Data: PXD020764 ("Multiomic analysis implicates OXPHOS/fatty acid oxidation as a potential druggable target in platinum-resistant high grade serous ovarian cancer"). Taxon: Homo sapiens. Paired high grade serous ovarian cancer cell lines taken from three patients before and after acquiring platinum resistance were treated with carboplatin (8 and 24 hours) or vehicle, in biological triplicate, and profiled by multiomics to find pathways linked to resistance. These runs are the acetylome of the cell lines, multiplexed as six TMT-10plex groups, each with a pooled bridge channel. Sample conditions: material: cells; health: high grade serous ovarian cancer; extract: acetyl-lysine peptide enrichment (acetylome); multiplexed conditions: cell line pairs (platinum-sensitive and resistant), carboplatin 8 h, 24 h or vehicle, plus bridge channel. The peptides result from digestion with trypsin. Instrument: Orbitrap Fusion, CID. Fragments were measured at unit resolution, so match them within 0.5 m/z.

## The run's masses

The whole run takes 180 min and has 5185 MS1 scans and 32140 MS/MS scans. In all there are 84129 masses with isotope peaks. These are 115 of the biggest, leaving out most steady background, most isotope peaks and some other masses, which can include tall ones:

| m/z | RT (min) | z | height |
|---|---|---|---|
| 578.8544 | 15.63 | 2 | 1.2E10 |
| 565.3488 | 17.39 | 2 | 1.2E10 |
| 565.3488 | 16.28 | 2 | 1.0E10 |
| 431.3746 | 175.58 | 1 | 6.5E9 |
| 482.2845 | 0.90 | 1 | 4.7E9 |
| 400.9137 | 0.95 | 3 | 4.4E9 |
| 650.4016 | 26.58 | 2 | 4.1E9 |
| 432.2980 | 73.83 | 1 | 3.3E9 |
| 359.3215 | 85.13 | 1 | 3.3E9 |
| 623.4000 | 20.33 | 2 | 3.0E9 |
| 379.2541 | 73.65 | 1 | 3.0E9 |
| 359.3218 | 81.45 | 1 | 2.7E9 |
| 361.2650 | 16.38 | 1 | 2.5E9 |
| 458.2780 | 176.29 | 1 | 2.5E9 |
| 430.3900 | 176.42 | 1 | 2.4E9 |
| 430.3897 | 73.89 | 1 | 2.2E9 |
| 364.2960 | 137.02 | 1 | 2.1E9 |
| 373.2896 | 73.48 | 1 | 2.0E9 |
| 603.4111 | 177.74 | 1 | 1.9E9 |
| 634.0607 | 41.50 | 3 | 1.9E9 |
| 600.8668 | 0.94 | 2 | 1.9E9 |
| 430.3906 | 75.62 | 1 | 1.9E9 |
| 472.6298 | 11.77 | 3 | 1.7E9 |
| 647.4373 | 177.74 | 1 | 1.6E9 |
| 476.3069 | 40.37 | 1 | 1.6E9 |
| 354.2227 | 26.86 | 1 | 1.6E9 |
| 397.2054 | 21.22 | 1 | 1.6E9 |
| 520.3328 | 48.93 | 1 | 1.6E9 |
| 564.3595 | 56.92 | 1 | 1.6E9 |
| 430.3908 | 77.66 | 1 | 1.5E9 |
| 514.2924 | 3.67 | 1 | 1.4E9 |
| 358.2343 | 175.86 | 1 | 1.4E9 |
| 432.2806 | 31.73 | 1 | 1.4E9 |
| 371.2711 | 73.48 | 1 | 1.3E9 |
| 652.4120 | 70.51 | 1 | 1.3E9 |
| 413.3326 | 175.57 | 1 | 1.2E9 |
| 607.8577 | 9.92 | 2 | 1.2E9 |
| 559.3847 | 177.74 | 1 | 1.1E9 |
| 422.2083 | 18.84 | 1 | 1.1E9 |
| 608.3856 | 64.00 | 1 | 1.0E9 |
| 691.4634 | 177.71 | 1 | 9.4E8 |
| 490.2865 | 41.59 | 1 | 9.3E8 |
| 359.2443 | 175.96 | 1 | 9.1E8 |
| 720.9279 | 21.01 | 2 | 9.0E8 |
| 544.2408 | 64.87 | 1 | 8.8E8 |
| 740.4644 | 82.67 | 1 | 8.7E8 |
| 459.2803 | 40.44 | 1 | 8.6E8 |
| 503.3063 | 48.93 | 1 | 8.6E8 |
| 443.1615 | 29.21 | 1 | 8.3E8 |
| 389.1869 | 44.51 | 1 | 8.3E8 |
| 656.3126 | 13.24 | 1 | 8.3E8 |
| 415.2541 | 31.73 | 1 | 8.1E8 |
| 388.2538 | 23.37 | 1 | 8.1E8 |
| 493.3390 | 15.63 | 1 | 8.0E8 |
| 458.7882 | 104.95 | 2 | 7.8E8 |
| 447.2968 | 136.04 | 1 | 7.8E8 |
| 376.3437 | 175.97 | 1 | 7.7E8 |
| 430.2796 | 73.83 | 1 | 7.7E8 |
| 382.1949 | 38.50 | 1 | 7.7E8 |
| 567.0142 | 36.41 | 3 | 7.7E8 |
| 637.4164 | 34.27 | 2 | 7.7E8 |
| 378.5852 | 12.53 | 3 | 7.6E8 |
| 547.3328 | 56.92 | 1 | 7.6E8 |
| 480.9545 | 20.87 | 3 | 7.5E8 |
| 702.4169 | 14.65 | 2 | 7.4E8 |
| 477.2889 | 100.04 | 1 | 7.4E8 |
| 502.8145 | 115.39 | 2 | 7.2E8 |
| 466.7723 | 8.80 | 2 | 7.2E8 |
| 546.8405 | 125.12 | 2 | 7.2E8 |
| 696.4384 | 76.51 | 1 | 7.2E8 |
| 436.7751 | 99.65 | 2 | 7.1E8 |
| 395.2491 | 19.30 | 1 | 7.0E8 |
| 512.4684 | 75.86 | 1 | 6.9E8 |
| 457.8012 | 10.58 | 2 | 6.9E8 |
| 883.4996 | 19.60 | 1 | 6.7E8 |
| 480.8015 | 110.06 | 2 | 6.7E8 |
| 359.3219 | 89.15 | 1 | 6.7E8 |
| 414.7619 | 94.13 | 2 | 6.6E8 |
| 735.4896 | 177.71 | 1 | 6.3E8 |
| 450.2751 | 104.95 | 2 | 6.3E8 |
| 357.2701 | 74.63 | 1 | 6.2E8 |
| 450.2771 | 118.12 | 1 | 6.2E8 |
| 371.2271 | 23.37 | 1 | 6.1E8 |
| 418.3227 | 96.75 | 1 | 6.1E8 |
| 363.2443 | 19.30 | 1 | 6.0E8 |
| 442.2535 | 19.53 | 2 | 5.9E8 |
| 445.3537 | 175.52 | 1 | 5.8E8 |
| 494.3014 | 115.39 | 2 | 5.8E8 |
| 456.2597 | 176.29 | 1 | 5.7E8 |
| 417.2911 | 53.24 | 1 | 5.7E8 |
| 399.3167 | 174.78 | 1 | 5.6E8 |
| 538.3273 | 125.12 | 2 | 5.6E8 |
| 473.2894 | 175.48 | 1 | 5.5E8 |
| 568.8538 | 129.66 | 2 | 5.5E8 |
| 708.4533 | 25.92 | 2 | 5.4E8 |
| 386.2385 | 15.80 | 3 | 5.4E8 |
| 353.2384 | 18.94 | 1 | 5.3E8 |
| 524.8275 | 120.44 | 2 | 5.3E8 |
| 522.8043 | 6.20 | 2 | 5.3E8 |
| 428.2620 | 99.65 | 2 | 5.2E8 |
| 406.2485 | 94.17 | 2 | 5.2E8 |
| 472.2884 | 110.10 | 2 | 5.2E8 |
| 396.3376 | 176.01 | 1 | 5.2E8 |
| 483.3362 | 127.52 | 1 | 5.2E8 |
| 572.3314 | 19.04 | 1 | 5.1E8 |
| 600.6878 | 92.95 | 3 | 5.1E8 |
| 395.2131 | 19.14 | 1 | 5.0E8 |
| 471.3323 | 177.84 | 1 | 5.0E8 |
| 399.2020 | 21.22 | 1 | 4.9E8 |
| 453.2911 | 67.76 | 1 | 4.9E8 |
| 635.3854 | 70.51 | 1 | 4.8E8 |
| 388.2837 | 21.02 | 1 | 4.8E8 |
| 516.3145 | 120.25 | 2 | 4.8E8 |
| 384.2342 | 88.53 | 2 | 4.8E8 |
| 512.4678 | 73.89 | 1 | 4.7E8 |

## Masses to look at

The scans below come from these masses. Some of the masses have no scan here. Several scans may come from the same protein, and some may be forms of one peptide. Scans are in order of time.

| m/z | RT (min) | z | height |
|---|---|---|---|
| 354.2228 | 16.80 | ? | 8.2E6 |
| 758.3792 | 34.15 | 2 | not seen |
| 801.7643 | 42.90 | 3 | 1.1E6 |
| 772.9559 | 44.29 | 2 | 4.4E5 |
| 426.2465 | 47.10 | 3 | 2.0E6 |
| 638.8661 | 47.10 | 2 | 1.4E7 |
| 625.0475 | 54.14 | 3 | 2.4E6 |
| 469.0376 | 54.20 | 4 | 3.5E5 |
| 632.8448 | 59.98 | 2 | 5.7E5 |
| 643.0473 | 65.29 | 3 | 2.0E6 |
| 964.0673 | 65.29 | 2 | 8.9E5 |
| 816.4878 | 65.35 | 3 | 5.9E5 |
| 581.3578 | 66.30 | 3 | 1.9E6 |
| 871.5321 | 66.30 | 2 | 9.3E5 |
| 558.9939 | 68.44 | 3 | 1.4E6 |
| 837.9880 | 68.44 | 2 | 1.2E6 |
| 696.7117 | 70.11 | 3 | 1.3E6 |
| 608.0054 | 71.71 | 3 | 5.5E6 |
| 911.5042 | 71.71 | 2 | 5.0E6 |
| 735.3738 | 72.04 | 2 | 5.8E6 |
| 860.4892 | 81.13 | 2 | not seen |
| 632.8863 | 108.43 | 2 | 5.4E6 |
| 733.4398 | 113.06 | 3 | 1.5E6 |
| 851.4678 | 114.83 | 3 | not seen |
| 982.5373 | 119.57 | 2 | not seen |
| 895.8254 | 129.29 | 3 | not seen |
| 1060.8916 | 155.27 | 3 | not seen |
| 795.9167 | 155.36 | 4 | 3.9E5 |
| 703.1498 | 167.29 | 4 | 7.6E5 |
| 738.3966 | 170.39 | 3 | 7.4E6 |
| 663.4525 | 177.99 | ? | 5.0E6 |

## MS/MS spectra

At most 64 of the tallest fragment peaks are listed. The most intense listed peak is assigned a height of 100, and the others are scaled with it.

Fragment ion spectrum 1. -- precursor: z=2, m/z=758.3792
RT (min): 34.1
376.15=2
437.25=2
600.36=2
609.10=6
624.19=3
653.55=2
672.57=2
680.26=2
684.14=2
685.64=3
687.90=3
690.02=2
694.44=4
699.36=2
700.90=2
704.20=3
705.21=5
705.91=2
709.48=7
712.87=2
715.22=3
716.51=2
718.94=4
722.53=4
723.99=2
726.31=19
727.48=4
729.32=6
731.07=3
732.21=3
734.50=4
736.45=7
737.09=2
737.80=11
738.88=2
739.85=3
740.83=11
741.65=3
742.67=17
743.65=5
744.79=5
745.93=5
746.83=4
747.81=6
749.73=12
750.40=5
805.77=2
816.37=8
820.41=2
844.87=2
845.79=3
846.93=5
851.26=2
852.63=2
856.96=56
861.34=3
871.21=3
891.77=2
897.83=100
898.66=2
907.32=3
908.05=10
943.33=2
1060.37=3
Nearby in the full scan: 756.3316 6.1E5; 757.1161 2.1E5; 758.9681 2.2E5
Marked peaks: none made
Putative peptide: no peptide assigned

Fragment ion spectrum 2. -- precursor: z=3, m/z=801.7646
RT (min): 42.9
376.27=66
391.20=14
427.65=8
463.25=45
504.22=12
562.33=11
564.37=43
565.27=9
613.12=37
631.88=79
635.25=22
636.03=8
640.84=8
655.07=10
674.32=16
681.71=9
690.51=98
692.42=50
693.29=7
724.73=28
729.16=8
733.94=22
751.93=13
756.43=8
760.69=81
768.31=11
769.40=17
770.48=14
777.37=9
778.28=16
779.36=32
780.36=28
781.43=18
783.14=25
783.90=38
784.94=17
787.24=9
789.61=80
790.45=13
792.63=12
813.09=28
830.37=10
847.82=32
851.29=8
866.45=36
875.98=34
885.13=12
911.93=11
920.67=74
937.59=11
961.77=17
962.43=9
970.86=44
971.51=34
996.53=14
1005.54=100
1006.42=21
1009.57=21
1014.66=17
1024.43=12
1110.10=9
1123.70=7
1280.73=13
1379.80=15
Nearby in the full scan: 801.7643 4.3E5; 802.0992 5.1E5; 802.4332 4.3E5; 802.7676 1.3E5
Marked peaks: 376.27 y1 +K[+229.1629] | 463.25 y2 +S | 564.37 y3 +T | 635.25 y4 +A | 692.42 y5 +G | 779.36 y6 +S | 866.45 y7 +S | 937.59 y8 +A | 1024.43 y9 +S | 1123.70 y10 +V | 562.33 y10(2+) | 777.37 y14(2+) | 851.29 b7 | 1009.57 b9 +SA | 1280.73 b11 +TK[+42.0106] | 640.84 b11(2+) | 1379.80 b12 +V | 690.51 b12(2+) | 769.40 b14(2+) +SA | 813.09 b15(2+) +S | 885.13 b17(2+) +SG | 920.67 b18(2+) +A | 970.86 b19(2+) +T | 1014.66 b20(2+) +S | 875.98 b17-H2O(2+) | 1005.54 b20-H2O(2+) | 962.43 b19-NH3(2+) or b19-H2O(2+) | 693.29 y5 isotope
Putative peptide: [+229.1629]-TYAGGTASATK[+42.0106]VSASSGATSK[+229.1629] (99%)
Protein: Isoform 5 of Calpastatin (CAST, P20810-5)

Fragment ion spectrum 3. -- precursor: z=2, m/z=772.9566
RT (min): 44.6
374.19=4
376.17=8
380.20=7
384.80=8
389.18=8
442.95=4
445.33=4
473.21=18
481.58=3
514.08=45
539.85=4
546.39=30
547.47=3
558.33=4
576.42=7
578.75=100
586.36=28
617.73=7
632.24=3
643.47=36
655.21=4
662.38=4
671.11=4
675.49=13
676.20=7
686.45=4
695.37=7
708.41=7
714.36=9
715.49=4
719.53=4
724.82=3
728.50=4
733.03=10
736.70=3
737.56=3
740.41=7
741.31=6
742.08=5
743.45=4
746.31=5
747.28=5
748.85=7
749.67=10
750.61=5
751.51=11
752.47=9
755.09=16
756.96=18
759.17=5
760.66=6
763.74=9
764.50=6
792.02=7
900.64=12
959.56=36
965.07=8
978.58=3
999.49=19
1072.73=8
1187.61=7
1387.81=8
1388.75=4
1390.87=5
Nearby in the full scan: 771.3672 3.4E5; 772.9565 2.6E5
Marked peaks: 376.17 y1 +K[+229.1629] | 546.39 y2 +K[+42.0106] | 959.56 y6 | 1072.73 y7 +L | 374.19 b2 +[+229.1629]-GS | 473.21 b3 +V | 586.36 b4 +L | 999.49 b8 | 643.47 y3-H2O | 445.33 a3 | 558.33 a4 | 763.74 p-H2O(2+) | 547.47 y2 isotope
Putative peptide: [+229.1629]-GSVLPNSDK[+42.0106]K[+229.1629] (99%)
Protein: Sterol carrier protein 2 (SCP2, P22307)

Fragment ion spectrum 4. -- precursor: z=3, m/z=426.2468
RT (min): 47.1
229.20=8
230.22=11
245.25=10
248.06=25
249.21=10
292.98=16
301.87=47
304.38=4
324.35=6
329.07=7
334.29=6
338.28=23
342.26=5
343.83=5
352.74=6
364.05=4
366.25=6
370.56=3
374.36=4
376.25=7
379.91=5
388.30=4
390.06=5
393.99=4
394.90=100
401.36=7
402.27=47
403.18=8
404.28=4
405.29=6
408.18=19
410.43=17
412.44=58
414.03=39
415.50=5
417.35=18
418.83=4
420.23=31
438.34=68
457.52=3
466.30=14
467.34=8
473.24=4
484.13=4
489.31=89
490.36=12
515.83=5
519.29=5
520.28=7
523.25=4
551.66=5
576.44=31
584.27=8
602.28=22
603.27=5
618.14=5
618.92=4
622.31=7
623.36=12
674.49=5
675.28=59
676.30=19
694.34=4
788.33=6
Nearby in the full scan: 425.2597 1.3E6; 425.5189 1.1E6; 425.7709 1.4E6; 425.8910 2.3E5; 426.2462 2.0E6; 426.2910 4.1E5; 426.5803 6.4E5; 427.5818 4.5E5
Marked peaks: 402.27 y3 +GK[+42.0106]R | 489.31 y4 +S | 245.25 y4(2+) | 602.28 y5 +L | 301.87 y5(2+) | 379.91 y7(2+) +GV | 388.30 b2 +[+229.1629]-AS | 519.29 b3 +M | 576.44 b4 +G | 675.28 b5 +V | 338.28 b5(2+) | 788.33 b6 +L | 394.90 b6(2+) | 438.34 b7(2+) +S | 420.23 p-H2O(3+) | 403.18 y3 isotope | 490.36 y4 isotope | 603.27 y5 isotope | 676.30 b5 isotope
Putative peptide: [+229.1629]-ASMGVLSGK[+42.0106]R (99%)
Protein: TP53-binding protein 1 (TP53BP1, Q12888)

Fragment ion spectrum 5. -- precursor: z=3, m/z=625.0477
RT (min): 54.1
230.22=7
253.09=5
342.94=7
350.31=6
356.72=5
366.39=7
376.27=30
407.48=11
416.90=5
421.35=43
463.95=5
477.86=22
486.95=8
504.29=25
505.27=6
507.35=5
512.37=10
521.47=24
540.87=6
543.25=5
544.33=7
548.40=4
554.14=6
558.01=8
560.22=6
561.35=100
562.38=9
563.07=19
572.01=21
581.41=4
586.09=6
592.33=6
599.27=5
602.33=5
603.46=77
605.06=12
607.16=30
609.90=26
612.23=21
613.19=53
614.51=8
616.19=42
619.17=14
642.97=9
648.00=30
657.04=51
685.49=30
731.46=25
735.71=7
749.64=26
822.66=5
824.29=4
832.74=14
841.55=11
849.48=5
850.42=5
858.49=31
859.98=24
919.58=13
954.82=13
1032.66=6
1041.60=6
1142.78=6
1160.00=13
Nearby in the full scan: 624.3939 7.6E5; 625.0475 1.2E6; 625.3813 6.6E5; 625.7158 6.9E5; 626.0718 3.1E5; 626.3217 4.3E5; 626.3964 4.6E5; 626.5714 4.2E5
Marked peaks: 376.27 y1 +K[+229.1629] | 504.29 y2 +Q | 561.35 y3 +G | 731.46 y4 +K[+42.0106] | 366.39 y4(2+) | 416.90 y5(2+) +T | 919.58 y6 +S | 1032.66 y7 +L | 581.41 y8(2+) +E | 356.72 b4(2+) | 841.55 b5 +E | 477.86 b6(2+) +L | 1041.60 b7 +S | 521.47 b7(2+) | 1142.78 b8 +T | 572.01 b8(2+) | 657.04 b9(2+) +K[+42.0106] | 685.49 b10(2+) +G | 749.64 b11(2+) +Q | 543.25 y3-H2O | 544.33 y3-NH3 | 512.37 b7-H2O(2+) | 563.07 b8-H2O(2+) | 648.00 b9-H2O(2+) | 421.35 b5(2+) or y9(3+) | 619.17 p-H2O(3+) | 505.27 y2 isotope | 562.38 y3 isotope
Putative peptide: [+229.1629]-RINVELSTK[+42.0106]GQK[+229.1629] (99%)
Protein: RNA-binding protein 14 (RBM14, Q96PK6)

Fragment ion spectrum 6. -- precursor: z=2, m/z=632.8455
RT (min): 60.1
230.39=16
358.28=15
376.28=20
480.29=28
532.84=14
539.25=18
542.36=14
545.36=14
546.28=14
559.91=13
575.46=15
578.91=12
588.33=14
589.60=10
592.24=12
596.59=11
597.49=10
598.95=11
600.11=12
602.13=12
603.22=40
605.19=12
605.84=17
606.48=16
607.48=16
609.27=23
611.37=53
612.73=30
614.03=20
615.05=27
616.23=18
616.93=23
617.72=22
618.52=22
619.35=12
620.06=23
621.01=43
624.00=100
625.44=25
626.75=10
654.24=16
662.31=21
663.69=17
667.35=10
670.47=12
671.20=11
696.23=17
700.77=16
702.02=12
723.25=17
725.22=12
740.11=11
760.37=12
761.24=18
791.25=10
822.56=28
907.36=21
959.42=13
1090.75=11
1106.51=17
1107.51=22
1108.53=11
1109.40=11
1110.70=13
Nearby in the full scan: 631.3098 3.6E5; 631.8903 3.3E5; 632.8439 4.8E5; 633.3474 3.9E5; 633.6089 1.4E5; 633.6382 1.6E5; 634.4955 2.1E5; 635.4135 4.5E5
Marked peaks: 542.36 y4 | 760.37 y6 +AF | 907.36 y7 +F | 358.28 b1 +[+229.1629]-Q | 723.25 b4 +FAF | 822.56 b5 +V | 959.42 b6 +H | 1090.75 b7 +M | 624.00 p-H2O(2+)
Putative peptide: [+229.1629]-QFAFVHMR (95%)
Protein: RNA-binding protein 14 (RBM14, Q96PK6)

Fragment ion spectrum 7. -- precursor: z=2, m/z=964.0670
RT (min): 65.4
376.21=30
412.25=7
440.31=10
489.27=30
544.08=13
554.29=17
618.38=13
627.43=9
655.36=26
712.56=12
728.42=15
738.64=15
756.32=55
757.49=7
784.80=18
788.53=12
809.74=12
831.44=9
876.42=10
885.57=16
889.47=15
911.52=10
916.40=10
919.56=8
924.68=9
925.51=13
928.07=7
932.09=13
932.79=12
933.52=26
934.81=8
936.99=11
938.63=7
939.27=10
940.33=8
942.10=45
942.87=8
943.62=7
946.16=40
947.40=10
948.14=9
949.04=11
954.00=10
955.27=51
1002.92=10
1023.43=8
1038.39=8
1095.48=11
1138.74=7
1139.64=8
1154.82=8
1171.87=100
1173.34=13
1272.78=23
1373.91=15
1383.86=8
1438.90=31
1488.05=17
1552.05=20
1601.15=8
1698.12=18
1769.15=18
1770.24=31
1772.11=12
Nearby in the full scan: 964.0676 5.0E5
Marked peaks: 376.21 y1 +K[+229.1629] | 489.27 y2 +I | 618.38 y3 +E | 788.53 y4 +K[+42.0106] | 889.47 y5 +T | 1171.87 y8 +PNA | 1272.78 y9 +T | 1373.91 y10 +T | 1488.05 y11 +N | 1601.15 y12 +L | 440.31 b2 +[+229.1629]-PL | 554.29 b3 +N | 655.36 b4 +T | 756.32 b5 +T | 1038.39 b8 +PNA | 1139.64 b9 +T | 1438.90 b11 +K[+42.0106]E | 1552.05 b12 +I | 943.62 y6-NH3 | 1154.82 y8-NH3 | 412.25 a2 | 627.43 a4 | 728.42 a5 | 955.27 p-H2O(2+) | 757.49 b5 isotope
Putative peptide: [+229.1629]-PLNTTPNATK[+42.0106]EIK[+229.1629] (99%)
Protein: Serine/threonine-protein phosphatase 1 regulatory subunit 10 (PPP1R10, Q96QC0)

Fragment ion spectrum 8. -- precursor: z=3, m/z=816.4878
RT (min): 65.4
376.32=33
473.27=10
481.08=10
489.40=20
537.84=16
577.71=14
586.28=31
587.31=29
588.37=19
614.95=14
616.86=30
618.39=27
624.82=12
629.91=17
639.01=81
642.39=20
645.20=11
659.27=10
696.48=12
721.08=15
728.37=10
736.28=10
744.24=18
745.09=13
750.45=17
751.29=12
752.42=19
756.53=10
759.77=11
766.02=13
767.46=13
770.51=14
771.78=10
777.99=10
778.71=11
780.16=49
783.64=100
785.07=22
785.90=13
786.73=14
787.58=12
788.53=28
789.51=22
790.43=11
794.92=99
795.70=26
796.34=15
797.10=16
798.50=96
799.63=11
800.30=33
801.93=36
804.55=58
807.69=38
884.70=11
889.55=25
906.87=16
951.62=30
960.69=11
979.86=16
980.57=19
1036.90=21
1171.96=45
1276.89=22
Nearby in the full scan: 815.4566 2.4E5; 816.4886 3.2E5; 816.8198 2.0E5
Compared with scan 7, this peptide measures about 520.32 Da heavier. Shared peaks include scan 7's y1, y2, y3, y4 and y5. Moved by the same mass: that scan's b5 to 1276.89 (b7 here).
Marked peaks: 376.32 y1 +K[+229.1629] | 489.40 y2 +I | 618.39 y3 +E | 788.53 y4 +K[+42.0106] | 889.55 y5 +T | 586.28 y8(2+) +PNA | 750.45 b2 +[+229.1629]-YK[+229.1629] | 1276.89 b7 | 639.01 b7(2+) | 780.16 b10(2+) +PNA | 1036.90 b14(2+) | 770.51 y4-H2O | 629.91 b7-H2O(2+) | 481.08 b4(2+) or y6(2+) | 537.84 y7(2+) or b5(2+) | 960.69 b4 or y6
Putative peptide: [+229.1629]-YK[+229.1629]PLNTTPNATK[+42.0106]EIK[+229.1629] (99%)
Protein: Serine/threonine-protein phosphatase 1 regulatory subunit 10 (PPP1R10, Q96QC0)

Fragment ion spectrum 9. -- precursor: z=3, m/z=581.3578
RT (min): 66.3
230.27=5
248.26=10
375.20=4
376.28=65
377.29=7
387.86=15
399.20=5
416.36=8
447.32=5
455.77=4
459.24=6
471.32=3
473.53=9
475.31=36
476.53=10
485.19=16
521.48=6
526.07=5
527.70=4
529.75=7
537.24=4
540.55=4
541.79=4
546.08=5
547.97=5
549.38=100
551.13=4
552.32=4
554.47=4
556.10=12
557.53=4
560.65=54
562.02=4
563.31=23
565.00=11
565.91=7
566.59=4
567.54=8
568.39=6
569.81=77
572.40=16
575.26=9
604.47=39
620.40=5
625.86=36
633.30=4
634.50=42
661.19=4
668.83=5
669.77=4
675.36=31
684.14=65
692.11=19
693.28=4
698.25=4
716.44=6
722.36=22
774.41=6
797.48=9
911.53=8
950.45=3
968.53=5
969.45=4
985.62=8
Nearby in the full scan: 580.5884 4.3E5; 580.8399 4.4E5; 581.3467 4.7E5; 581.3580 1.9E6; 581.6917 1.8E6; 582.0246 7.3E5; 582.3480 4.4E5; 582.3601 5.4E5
Marked peaks: 376.28 y1 +K[+229.1629] | 475.31 y2 +V | 604.47 y3 +E | 774.41 y4 +K[+42.0106] | 387.86 y4(2+) | 473.53 y6(2+) +NG | 529.75 y7(2+) +L | 556.10 b4 | 797.48 b6 +QL | 911.53 b7 +N | 968.53 b8 +G | 569.81 b9(2+) +K[+42.0106] | 634.50 b10(2+) +E | 684.14 b11(2+) +V | 485.19 b3 or b8(2+) | 377.29 y1 isotope
Putative peptide: [+229.1629]-AAIAQLNGK[+42.0106]EVK[+229.1629] (99%)
Protein: RNA-binding protein 14 (RBM14, Q96PK6)

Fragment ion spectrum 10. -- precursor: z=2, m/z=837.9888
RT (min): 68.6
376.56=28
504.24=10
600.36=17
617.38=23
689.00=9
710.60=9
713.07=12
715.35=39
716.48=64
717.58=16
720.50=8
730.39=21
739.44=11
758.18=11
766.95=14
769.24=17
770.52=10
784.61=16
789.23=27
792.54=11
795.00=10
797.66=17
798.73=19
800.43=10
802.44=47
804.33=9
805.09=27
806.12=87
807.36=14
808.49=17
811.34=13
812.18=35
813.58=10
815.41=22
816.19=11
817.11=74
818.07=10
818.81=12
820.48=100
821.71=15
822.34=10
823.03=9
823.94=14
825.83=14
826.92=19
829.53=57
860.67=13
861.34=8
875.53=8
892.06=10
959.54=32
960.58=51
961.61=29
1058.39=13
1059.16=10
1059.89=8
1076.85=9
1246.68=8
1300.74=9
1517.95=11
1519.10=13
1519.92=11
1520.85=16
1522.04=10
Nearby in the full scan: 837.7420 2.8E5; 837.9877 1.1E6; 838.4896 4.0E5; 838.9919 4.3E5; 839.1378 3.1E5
Marked peaks: 504.24 y2 +QK[+229.1629] | 617.38 y3 +L | 716.48 y4 +V | 960.58 y6 +ED | 600.36 b3 +[+229.1629]-SLK[+42.0106] | 715.35 b4 +D | 959.54 b6 +ED | 717.58 y4 isotope | 961.61 y6 isotope
Putative peptide: [+229.1629]-SLK[+42.0106]DEDVLQK[+229.1629] (99%)
Protein: Very-long-chain enoyl-CoA reductase (TECR, Q9NZ01)

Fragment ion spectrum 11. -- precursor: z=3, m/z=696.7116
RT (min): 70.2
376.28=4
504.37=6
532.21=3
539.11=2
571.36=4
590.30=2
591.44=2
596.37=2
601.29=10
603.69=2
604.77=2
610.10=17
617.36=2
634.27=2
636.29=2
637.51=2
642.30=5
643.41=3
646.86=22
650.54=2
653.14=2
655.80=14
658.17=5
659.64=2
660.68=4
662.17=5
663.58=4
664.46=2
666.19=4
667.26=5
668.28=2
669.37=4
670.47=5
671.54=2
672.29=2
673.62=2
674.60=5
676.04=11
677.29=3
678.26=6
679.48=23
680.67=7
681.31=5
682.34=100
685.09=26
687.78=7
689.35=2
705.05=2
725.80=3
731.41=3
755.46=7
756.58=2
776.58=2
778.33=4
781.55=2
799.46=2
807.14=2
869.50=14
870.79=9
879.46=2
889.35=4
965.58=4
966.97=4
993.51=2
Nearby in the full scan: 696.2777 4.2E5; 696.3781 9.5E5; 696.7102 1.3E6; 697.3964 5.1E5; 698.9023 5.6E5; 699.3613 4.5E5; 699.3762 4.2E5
Marked peaks: none made
Putative peptide: no peptide assigned

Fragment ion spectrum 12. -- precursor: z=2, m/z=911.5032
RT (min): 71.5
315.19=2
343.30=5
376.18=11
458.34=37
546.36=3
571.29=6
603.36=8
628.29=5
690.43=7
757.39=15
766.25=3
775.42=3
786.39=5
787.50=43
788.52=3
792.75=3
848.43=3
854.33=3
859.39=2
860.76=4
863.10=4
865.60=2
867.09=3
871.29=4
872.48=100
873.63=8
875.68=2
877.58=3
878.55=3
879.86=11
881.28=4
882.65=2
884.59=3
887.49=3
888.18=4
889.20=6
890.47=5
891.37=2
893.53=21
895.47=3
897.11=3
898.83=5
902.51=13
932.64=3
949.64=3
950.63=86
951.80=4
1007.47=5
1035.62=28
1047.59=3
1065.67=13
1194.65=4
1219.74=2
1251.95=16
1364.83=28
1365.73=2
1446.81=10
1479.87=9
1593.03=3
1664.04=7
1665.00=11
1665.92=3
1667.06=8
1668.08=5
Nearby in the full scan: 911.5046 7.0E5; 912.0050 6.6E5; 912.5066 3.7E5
Marked peaks: 376.18 y1 +K[+229.1629] | 546.36 y2 +K[+42.0106] | 603.36 y3 +G | 690.43 y4 +S | 787.50 y5 +P | 950.63 y6 +Y | 1065.67 y7 +D | 1194.65 y8 +E | 1364.83 y10 +LG | 1479.87 y11 +D | 343.30 b1 +[+229.1629]-L | 458.34 b2 +D | 571.29 b3 +L | 757.39 b5 +GE | 872.48 b6 +D | 1035.62 b7 +Y | 1219.74 b9 +PS | 1446.81 b11 +GK[+42.0106] | 932.64 y6-H2O | 1047.59 y7-H2O | 902.51 p-H2O(2+) | 788.52 y5 isotope | 873.63 b6 isotope | 951.80 y6 isotope | 1365.73 y10 isotope
Putative peptide: [+229.1629]-LDLGEDYPSGK[+42.0106]K[+229.1629] (99%)
Protein: ATP-dependent RNA helicase DHX15 (DHX15, O43143)

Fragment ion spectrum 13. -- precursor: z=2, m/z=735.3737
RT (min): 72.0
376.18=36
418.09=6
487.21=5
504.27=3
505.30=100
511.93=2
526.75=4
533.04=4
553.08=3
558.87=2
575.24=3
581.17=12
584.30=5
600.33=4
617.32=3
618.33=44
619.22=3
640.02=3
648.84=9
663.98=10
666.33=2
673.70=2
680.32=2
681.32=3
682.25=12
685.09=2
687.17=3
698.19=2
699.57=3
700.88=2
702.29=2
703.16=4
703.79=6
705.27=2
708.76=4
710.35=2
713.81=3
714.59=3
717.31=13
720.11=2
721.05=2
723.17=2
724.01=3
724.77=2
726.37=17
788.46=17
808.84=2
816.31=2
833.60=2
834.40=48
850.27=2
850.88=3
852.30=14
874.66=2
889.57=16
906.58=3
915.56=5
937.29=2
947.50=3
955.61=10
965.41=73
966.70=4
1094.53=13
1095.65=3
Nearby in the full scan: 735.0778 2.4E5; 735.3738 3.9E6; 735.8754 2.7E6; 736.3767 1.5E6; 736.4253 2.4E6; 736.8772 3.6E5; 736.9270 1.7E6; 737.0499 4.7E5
Marked peaks: 376.18 y1 +K[+229.1629] | 505.30 y2 +E | 618.33 y3 +I | 788.46 y4 +K[+42.0106] | 889.57 y5 +T | 526.75 y6(2+) +Y | 584.30 y7(2+) +D | 648.84 y8(2+) +E | 418.09 b3 +[+42.0106]-MED | 581.17 b4 +Y | 682.25 b5 +T | 852.30 b6 +K[+42.0106] | 965.41 b7 +I | 1094.53 b8 +E | 600.33 y3-H2O | 834.40 b6-H2O | 726.37 p-H2O(2+) | 619.22 y3 isotope | 1095.65 b8 isotope
Putative peptide: [+42.0106]-MEDYTK[+42.0106]IEK[+229.1629] (99%)
Protein: Cyclin-dependent kinase 1 (CDK1, P06493)

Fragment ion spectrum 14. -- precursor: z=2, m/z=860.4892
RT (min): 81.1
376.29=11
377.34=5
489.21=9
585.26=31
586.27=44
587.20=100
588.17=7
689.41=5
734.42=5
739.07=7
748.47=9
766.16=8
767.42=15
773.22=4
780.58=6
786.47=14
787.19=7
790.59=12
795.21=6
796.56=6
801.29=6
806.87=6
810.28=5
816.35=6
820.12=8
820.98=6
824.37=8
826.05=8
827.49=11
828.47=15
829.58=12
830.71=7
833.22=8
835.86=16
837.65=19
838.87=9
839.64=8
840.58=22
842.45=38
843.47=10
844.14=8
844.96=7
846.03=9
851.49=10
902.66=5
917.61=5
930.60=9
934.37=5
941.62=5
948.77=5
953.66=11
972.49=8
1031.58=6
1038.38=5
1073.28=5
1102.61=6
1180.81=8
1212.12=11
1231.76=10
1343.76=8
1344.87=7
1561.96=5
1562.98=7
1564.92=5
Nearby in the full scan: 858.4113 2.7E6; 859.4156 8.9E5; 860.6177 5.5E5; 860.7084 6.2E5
Marked peaks: 376.29 y1 +K[+229.1629] | 489.21 y2 +I | 689.41 y4 +AE | 790.59 y5 +T | 953.66 y6 +Y | 1180.81 y8 +GK[+42.0106] | 1343.76 y9 +Y | 767.42 b4 | 930.60 b5 +Y | 1031.58 b6 +T | 1102.61 b7 +A | 1231.76 b8 +E | 851.49 p-H2O(2+)
Putative peptide: [+229.1629]-FYGK[+42.0106]YTAEIK[+229.1629] (90%)
Protein: Pre-mRNA-splicing factor SYF2 (SYF2, O95926)

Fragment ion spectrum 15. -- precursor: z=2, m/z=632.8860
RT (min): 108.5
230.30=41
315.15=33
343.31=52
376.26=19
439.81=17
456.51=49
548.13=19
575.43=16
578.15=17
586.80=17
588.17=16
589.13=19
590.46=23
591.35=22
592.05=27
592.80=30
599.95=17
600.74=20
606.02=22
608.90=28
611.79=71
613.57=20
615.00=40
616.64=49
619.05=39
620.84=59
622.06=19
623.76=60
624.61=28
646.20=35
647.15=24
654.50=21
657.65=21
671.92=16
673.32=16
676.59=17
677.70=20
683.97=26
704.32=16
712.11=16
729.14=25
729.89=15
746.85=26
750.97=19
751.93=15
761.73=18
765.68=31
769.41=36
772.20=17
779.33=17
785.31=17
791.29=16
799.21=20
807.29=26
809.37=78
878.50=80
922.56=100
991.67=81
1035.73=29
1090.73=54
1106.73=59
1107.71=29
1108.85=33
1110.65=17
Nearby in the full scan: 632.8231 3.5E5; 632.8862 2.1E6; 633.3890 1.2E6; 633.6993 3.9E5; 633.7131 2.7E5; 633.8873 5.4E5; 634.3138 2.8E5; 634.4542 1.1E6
Marked peaks: 809.37 y7 | 922.56 y8 +L | 343.31 b1 +[+229.1629]-L | 456.51 b2 +L | 676.59 b4 +YG | 878.50 b6 +MA | 991.67 b7 +L | 1090.73 b8 +V | 623.76 p-H2O(2+)
Putative peptide: [+229.1629]-LLYGMALVR (99%)
Protein: Ribosomal biogenesis protein LAS1L (LAS1L, Q9Y4W2)

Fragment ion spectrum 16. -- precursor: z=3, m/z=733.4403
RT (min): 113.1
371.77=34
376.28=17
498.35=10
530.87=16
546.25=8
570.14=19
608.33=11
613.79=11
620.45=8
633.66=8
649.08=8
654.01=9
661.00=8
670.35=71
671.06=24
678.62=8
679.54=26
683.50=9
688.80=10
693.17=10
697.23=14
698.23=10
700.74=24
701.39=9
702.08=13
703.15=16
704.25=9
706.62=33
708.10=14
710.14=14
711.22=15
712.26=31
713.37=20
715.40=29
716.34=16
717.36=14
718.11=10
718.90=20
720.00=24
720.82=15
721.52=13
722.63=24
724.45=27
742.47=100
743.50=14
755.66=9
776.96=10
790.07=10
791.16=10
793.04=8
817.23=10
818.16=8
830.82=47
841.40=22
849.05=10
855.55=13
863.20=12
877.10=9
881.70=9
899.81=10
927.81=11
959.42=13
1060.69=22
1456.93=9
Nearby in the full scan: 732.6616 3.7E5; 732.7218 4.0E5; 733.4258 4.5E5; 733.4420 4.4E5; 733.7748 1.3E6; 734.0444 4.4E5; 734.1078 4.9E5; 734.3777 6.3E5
Marked peaks: 376.28 y1 +K[+229.1629] | 546.25 y2 +K[+42.0106] | 742.47 y4 +PV | 371.77 y4(2+) | 841.40 y5 +V | 620.45 y9(2+) | 959.42 b7 | 1060.69 b8 +T | 530.87 b8(2+) | 679.54 b11(2+) +PSL | 1456.93 b12 +V | 724.45 y4-H2O | 670.35 b11-H2O(2+) | 720.00 b12-H2O(2+) | 743.50 y4 isotope
Putative peptide: [+229.1629]-STGLELETPSLVPVK[+42.0106]K[+229.1629] (99%)
Protein: Serine/threonine-protein phosphatase 1 regulatory subunit 10 (PPP1R10, Q96QC0)

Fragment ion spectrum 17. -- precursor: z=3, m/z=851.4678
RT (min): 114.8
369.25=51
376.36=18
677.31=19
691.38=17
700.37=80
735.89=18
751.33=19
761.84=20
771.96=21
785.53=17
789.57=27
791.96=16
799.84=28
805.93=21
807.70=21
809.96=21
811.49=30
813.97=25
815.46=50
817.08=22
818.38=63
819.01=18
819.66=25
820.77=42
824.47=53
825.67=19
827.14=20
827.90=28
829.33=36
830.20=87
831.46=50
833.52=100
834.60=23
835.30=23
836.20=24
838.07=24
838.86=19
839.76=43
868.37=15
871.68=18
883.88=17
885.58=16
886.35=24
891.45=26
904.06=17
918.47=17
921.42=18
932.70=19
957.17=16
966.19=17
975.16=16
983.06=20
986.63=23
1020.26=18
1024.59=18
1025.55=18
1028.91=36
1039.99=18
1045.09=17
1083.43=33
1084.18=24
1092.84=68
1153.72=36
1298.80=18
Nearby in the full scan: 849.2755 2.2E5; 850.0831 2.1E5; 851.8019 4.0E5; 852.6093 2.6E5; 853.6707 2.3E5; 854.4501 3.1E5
Marked peaks: 369.25 y3 +PPR | 1153.72 y12 | 885.58 b7 | 1298.80 b11 | 700.37 b12(2+) +T | 827.90 b15(2+) +PAS | 1028.91 b19(2+) | 1092.84 b21(2+) +GA | 819.01 b15-H2O(2+)
Putative peptide: [+229.1629]-LAAAISEVVSQTPASTTQAGAPPR (75%)
Protein: Isoform 5 of Calpastatin (CAST, P20810-5) (or a close relative), if the peptide is right

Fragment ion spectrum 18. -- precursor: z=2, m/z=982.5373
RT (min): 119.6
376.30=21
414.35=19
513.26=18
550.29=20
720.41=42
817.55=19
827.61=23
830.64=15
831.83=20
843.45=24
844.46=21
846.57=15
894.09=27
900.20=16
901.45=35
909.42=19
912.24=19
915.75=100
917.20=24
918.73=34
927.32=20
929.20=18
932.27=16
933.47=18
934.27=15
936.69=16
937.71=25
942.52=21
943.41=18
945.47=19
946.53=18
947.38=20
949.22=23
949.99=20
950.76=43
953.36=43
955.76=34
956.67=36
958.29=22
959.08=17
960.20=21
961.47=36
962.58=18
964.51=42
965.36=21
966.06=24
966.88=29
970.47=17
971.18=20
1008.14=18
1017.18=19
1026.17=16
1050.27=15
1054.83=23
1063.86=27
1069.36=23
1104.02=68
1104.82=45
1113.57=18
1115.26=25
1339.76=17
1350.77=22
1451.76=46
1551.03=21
Marked peaks: 1350.77 y11 | 1451.76 y12 +T | 1551.03 y13 +V | 414.35 b2 +[+229.1629]-AL | 513.26 b3 +V | 1339.76 b10 | 1113.57 y9-NH3
Putative peptide: [+229.1629]-ALVTGYFMQVAHLER (55%)
Protein: ATP-dependent RNA helicase DHX15 (DHX15, O43143), if the peptide is right

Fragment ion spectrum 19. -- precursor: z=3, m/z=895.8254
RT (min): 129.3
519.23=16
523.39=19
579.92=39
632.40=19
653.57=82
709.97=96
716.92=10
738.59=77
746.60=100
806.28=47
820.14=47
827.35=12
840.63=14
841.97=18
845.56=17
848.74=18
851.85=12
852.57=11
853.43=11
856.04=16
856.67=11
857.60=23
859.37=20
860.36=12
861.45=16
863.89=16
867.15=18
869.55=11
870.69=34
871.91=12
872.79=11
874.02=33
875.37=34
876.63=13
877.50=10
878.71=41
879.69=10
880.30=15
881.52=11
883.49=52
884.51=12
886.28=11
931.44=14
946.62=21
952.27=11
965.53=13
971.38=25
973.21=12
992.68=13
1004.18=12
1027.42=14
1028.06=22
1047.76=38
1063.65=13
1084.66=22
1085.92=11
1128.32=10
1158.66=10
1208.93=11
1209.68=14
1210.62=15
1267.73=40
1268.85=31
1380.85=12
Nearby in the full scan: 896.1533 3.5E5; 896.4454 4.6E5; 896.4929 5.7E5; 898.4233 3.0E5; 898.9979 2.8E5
Marked peaks: 519.23 y5 | 632.40 y6 +I | 946.62 y9 +SNL | 1047.76 y10 +T | 1210.62 y11 +Y | 1267.73 y12 +G | 1380.85 y13 +L | 523.39 b7(2+) | 1158.66 b8 +I | 579.92 b8(2+) | 653.57 b9(2+) +F | 709.97 b10(2+) +L | 738.59 b11(2+) +G | 820.14 b12(2+) +Y | 870.69 b13(2+) +T | 971.38 b15(2+) +SN | 1268.85 y12 isotope
Putative peptide: [+229.1629]-RPLTSC[+57.0215]TIFLGYTSNLISSGIR (99%)
Protein: Deoxyhypusine synthase (DHPS, P49366)

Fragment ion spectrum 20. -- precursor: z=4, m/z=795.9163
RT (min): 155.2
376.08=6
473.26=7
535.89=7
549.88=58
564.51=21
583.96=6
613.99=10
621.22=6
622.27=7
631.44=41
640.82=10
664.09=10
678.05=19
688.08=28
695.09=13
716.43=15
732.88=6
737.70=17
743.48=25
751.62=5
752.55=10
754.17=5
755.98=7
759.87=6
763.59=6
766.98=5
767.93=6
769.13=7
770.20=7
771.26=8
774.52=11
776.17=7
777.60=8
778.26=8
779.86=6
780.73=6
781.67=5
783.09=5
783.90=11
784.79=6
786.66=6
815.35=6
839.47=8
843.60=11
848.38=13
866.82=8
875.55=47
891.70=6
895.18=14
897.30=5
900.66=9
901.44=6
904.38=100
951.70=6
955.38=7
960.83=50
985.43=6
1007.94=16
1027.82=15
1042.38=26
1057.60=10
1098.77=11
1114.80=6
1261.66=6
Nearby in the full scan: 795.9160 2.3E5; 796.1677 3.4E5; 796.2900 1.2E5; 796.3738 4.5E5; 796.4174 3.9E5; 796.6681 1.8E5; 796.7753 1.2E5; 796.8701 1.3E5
Marked peaks: 473.26 y2 +PK[+229.1629] | 535.89 y7(2+) | 564.51 y8(2+) +G | 613.99 y9(2+) +V | 678.05 y10(2+) +Q | 743.48 y11(2+) +M | 875.55 y13(2+) +YT | 904.38 y14(2+) +G | 960.83 y15(2+) +I | 640.82 y15(3+) | 1042.38 y16(2+) +Y | 695.09 y16(3+) | 1098.77 y17(2+) +L | 985.43 b7 | 549.88 b8(2+) +L | 1261.66 b9 +Y | 631.44 b9(2+) | 688.08 b10(2+) +I | 716.43 b11(2+) +G | 848.38 b13(2+) +YT | 1027.82 b16(2+) +MQV | 895.18 y14-H2O(2+) | 839.47 b13-H2O(2+)
Putative peptide: [+229.1629]-DPEDQGNLYIGYTMQVGSFILHPK[+229.1629] (99%)
Protein: Integrin alpha-3 (ITGA3, P26006)

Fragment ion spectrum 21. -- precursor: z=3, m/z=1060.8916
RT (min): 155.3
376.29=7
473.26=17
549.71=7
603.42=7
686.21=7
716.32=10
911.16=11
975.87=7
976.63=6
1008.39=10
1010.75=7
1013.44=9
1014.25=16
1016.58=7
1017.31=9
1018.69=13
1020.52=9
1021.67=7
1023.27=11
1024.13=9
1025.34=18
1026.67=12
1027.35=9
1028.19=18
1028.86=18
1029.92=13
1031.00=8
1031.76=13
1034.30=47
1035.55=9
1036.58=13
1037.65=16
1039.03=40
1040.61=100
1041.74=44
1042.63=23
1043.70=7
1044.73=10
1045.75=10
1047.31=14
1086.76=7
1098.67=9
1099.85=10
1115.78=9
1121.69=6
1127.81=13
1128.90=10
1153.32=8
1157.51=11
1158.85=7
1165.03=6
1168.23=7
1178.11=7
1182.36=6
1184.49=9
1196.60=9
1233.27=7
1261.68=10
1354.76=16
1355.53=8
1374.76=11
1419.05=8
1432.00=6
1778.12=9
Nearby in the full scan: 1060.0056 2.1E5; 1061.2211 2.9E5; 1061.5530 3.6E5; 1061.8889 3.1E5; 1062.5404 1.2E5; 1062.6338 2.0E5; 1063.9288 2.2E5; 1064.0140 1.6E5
The same neutral mass as scan 20, in a different charge state and at about the same time. Recurring here: scan 20's b9, b16(2+) and y2.
Marked peaks: 376.29 y1 +K[+229.1629] | 473.26 y2 +P | 1127.81 y8 | 1184.49 y19(2+) | 1419.05 y23(2+) | 686.21 b4 | 1261.68 b9 | 1374.76 b10 +I | 1027.35 b16(2+) | 1099.85 b18(2+) +GS | 1018.69 b16-H2O(2+) | 1047.31 b17-H2O(2+) | 1098.67 y17(2+) or b8 | 1354.76 y10 or b22(2+) | 1128.90 y8 isotope
Putative peptide: [+229.1629]-DPEDQGNLYIGYTMQVGSFILHPK[+229.1629] (90%)
Protein: Integrin alpha-3 (ITGA3, P26006)

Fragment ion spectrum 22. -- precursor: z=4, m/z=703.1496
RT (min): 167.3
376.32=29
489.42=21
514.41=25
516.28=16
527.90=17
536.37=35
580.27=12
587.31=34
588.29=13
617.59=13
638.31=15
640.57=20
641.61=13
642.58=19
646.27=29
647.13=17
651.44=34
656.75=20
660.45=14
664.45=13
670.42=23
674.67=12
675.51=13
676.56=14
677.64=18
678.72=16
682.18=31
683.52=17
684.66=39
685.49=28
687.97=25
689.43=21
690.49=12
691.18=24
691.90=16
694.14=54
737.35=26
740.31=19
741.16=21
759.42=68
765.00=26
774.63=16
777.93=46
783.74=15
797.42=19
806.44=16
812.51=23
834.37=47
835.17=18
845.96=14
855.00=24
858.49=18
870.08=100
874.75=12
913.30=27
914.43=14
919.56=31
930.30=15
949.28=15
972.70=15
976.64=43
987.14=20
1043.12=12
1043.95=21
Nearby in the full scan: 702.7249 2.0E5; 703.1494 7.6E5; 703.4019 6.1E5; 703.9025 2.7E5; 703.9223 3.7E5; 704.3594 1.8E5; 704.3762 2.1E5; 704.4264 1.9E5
Marked peaks: none made
Putative peptide: unidentified

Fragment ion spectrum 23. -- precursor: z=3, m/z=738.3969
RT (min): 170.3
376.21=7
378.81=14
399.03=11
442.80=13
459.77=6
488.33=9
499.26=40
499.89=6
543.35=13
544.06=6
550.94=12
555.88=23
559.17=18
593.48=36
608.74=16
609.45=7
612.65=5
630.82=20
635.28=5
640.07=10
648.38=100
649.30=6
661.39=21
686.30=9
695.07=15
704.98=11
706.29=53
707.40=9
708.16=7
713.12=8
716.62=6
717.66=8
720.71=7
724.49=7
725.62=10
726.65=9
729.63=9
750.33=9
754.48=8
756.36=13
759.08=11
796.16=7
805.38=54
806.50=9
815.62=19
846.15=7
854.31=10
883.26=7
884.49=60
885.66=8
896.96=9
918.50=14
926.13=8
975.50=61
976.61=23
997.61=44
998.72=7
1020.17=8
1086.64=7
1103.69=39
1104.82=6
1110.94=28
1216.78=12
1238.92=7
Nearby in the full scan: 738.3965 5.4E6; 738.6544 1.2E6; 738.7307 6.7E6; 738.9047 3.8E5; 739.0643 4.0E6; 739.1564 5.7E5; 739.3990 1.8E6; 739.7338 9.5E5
Marked peaks: 399.03 y3 +HSR | 559.17 y4 +C[+57.0215] | 706.29 y5 +F | 805.38 y6 +V | 918.50 y7 +I | 459.77 y7(2+) | 975.50 y8 +G | 488.33 y8(2+) | 1103.69 y9 +Q | 1216.78 y10 +L | 608.74 y10(2+) | 729.63 y12(2+) +QI | 593.48 b3 +[+229.1629]-SYL | 756.36 b4 +Y | 884.49 b5 +Q | 997.61 b6 +I | 1238.92 b8 +LQ | 648.38 b9(2+) +G | 704.98 b10(2+) +I | 754.48 b11(2+) +V | 1020.17 b15(2+) | 1086.64 y9-NH3 | 543.35 y9-H2O(2+) | 707.40 y5 isotope | 806.50 y6 isotope | 885.66 b5 isotope | 998.72 b6 isotope | 1104.82 y9 isotope
Putative peptide: [+229.1629]-SYLYQILQGIVFC[+57.0215]HSR (99%)
Protein: Cyclin-dependent kinase 1 (CDK1, P06493)

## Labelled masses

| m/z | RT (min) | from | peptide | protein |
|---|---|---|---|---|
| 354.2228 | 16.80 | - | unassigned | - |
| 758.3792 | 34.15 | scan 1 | unassigned | - |
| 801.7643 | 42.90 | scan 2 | [+229.1629]-TYAGGTASATK[+42.0106]VSASSGATSK[+229.1629] | CAST |
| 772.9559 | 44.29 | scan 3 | [+229.1629]-GSVLPNSDK[+42.0106]K[+229.1629] | SCP2 |
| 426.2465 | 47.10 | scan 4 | [+229.1629]-ASMGVLSGK[+42.0106]R | TP53BP1 |
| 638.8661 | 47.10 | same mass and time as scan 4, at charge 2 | [+229.1629]-ASMGVLSGK[+42.0106]R | TP53BP1 |
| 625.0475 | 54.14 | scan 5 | [+229.1629]-RINVELSTK[+42.0106]GQK[+229.1629] | RBM14 |
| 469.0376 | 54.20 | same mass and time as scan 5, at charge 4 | [+229.1629]-RINVELSTK[+42.0106]GQK[+229.1629] | RBM14 |
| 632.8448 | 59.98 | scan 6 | [+229.1629]-QFAFVHMR | RBM14 |
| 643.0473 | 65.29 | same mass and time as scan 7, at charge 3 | [+229.1629]-PLNTTPNATK[+42.0106]EIK[+229.1629] | PPP1R10 |
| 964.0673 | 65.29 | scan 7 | [+229.1629]-PLNTTPNATK[+42.0106]EIK[+229.1629] | PPP1R10 |
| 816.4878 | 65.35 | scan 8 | [+229.1629]-YK[+229.1629]PLNTTPNATK[+42.0106]EIK[+229.1629] | PPP1R10 |
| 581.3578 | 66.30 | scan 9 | [+229.1629]-AAIAQLNGK[+42.0106]EVK[+229.1629] | RBM14 |
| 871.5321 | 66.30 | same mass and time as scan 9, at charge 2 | [+229.1629]-AAIAQLNGK[+42.0106]EVK[+229.1629] | RBM14 |
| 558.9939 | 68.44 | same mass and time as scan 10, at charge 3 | [+229.1629]-SLK[+42.0106]DEDVLQK[+229.1629] | TECR |
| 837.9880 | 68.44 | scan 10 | [+229.1629]-SLK[+42.0106]DEDVLQK[+229.1629] | TECR |
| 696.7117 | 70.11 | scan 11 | unassigned | - |
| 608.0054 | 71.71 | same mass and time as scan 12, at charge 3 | [+229.1629]-LDLGEDYPSGK[+42.0106]K[+229.1629] | DHX15 |
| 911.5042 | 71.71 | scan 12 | [+229.1629]-LDLGEDYPSGK[+42.0106]K[+229.1629] | DHX15 |
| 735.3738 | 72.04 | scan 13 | [+42.0106]-MEDYTK[+42.0106]IEK[+229.1629] | CDK1 |
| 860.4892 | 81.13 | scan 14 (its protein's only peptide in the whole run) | [+229.1629]-FYGK[+42.0106]YTAEIK[+229.1629] | SYF2 (rests on one peptide) |
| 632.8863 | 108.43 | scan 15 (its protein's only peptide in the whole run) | [+229.1629]-LLYGMALVR | LAS1L (rests on one peptide) |
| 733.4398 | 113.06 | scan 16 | [+229.1629]-STGLELETPSLVPVK[+42.0106]K[+229.1629] | PPP1R10 |
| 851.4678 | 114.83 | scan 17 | [+229.1629]-LAAAISEVVSQTPASTTQAGAPPR (uncertain) | CAST (or a close relative), if the peptide is right |
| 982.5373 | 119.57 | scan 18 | [+229.1629]-ALVTGYFMQVAHLER (uncertain) | DHX15, if the peptide is right |
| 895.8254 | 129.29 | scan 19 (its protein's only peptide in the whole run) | [+229.1629]-RPLTSC[+57.0215]TIFLGYTSNLISSGIR | DHPS (rests on one peptide) |
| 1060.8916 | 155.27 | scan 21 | [+229.1629]-DPEDQGNLYIGYTMQVGSFILHPK[+229.1629] | ITGA3 |
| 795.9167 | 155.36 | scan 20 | [+229.1629]-DPEDQGNLYIGYTMQVGSFILHPK[+229.1629] | ITGA3 |
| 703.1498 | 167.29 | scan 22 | unassigned | - |
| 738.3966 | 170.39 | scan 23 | [+229.1629]-SYLYQILQGIVFC[+57.0215]HSR | CDK1 |
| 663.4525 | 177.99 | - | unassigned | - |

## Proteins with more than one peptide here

- Scans 5, 6 and 9: 3 peptides of RNA-binding protein 14 (RBM14, Q96PK6). These scans cover residues 36-43, 127-138 and 141-152 of its 669 residues.
- Scans 7, 8 and 16: 3 peptides of Serine/threonine-protein phosphatase 1 regulatory subunit 10 (PPP1R10, Q96QC0). These scans cover residues 210-225 and 263-277 of its 940 residues.
- Scans 13 and 23: 2 peptides of Cyclin-dependent kinase 1 (CDK1, P06493). These scans cover residues 1-9 and 107-122 of its 297 residues.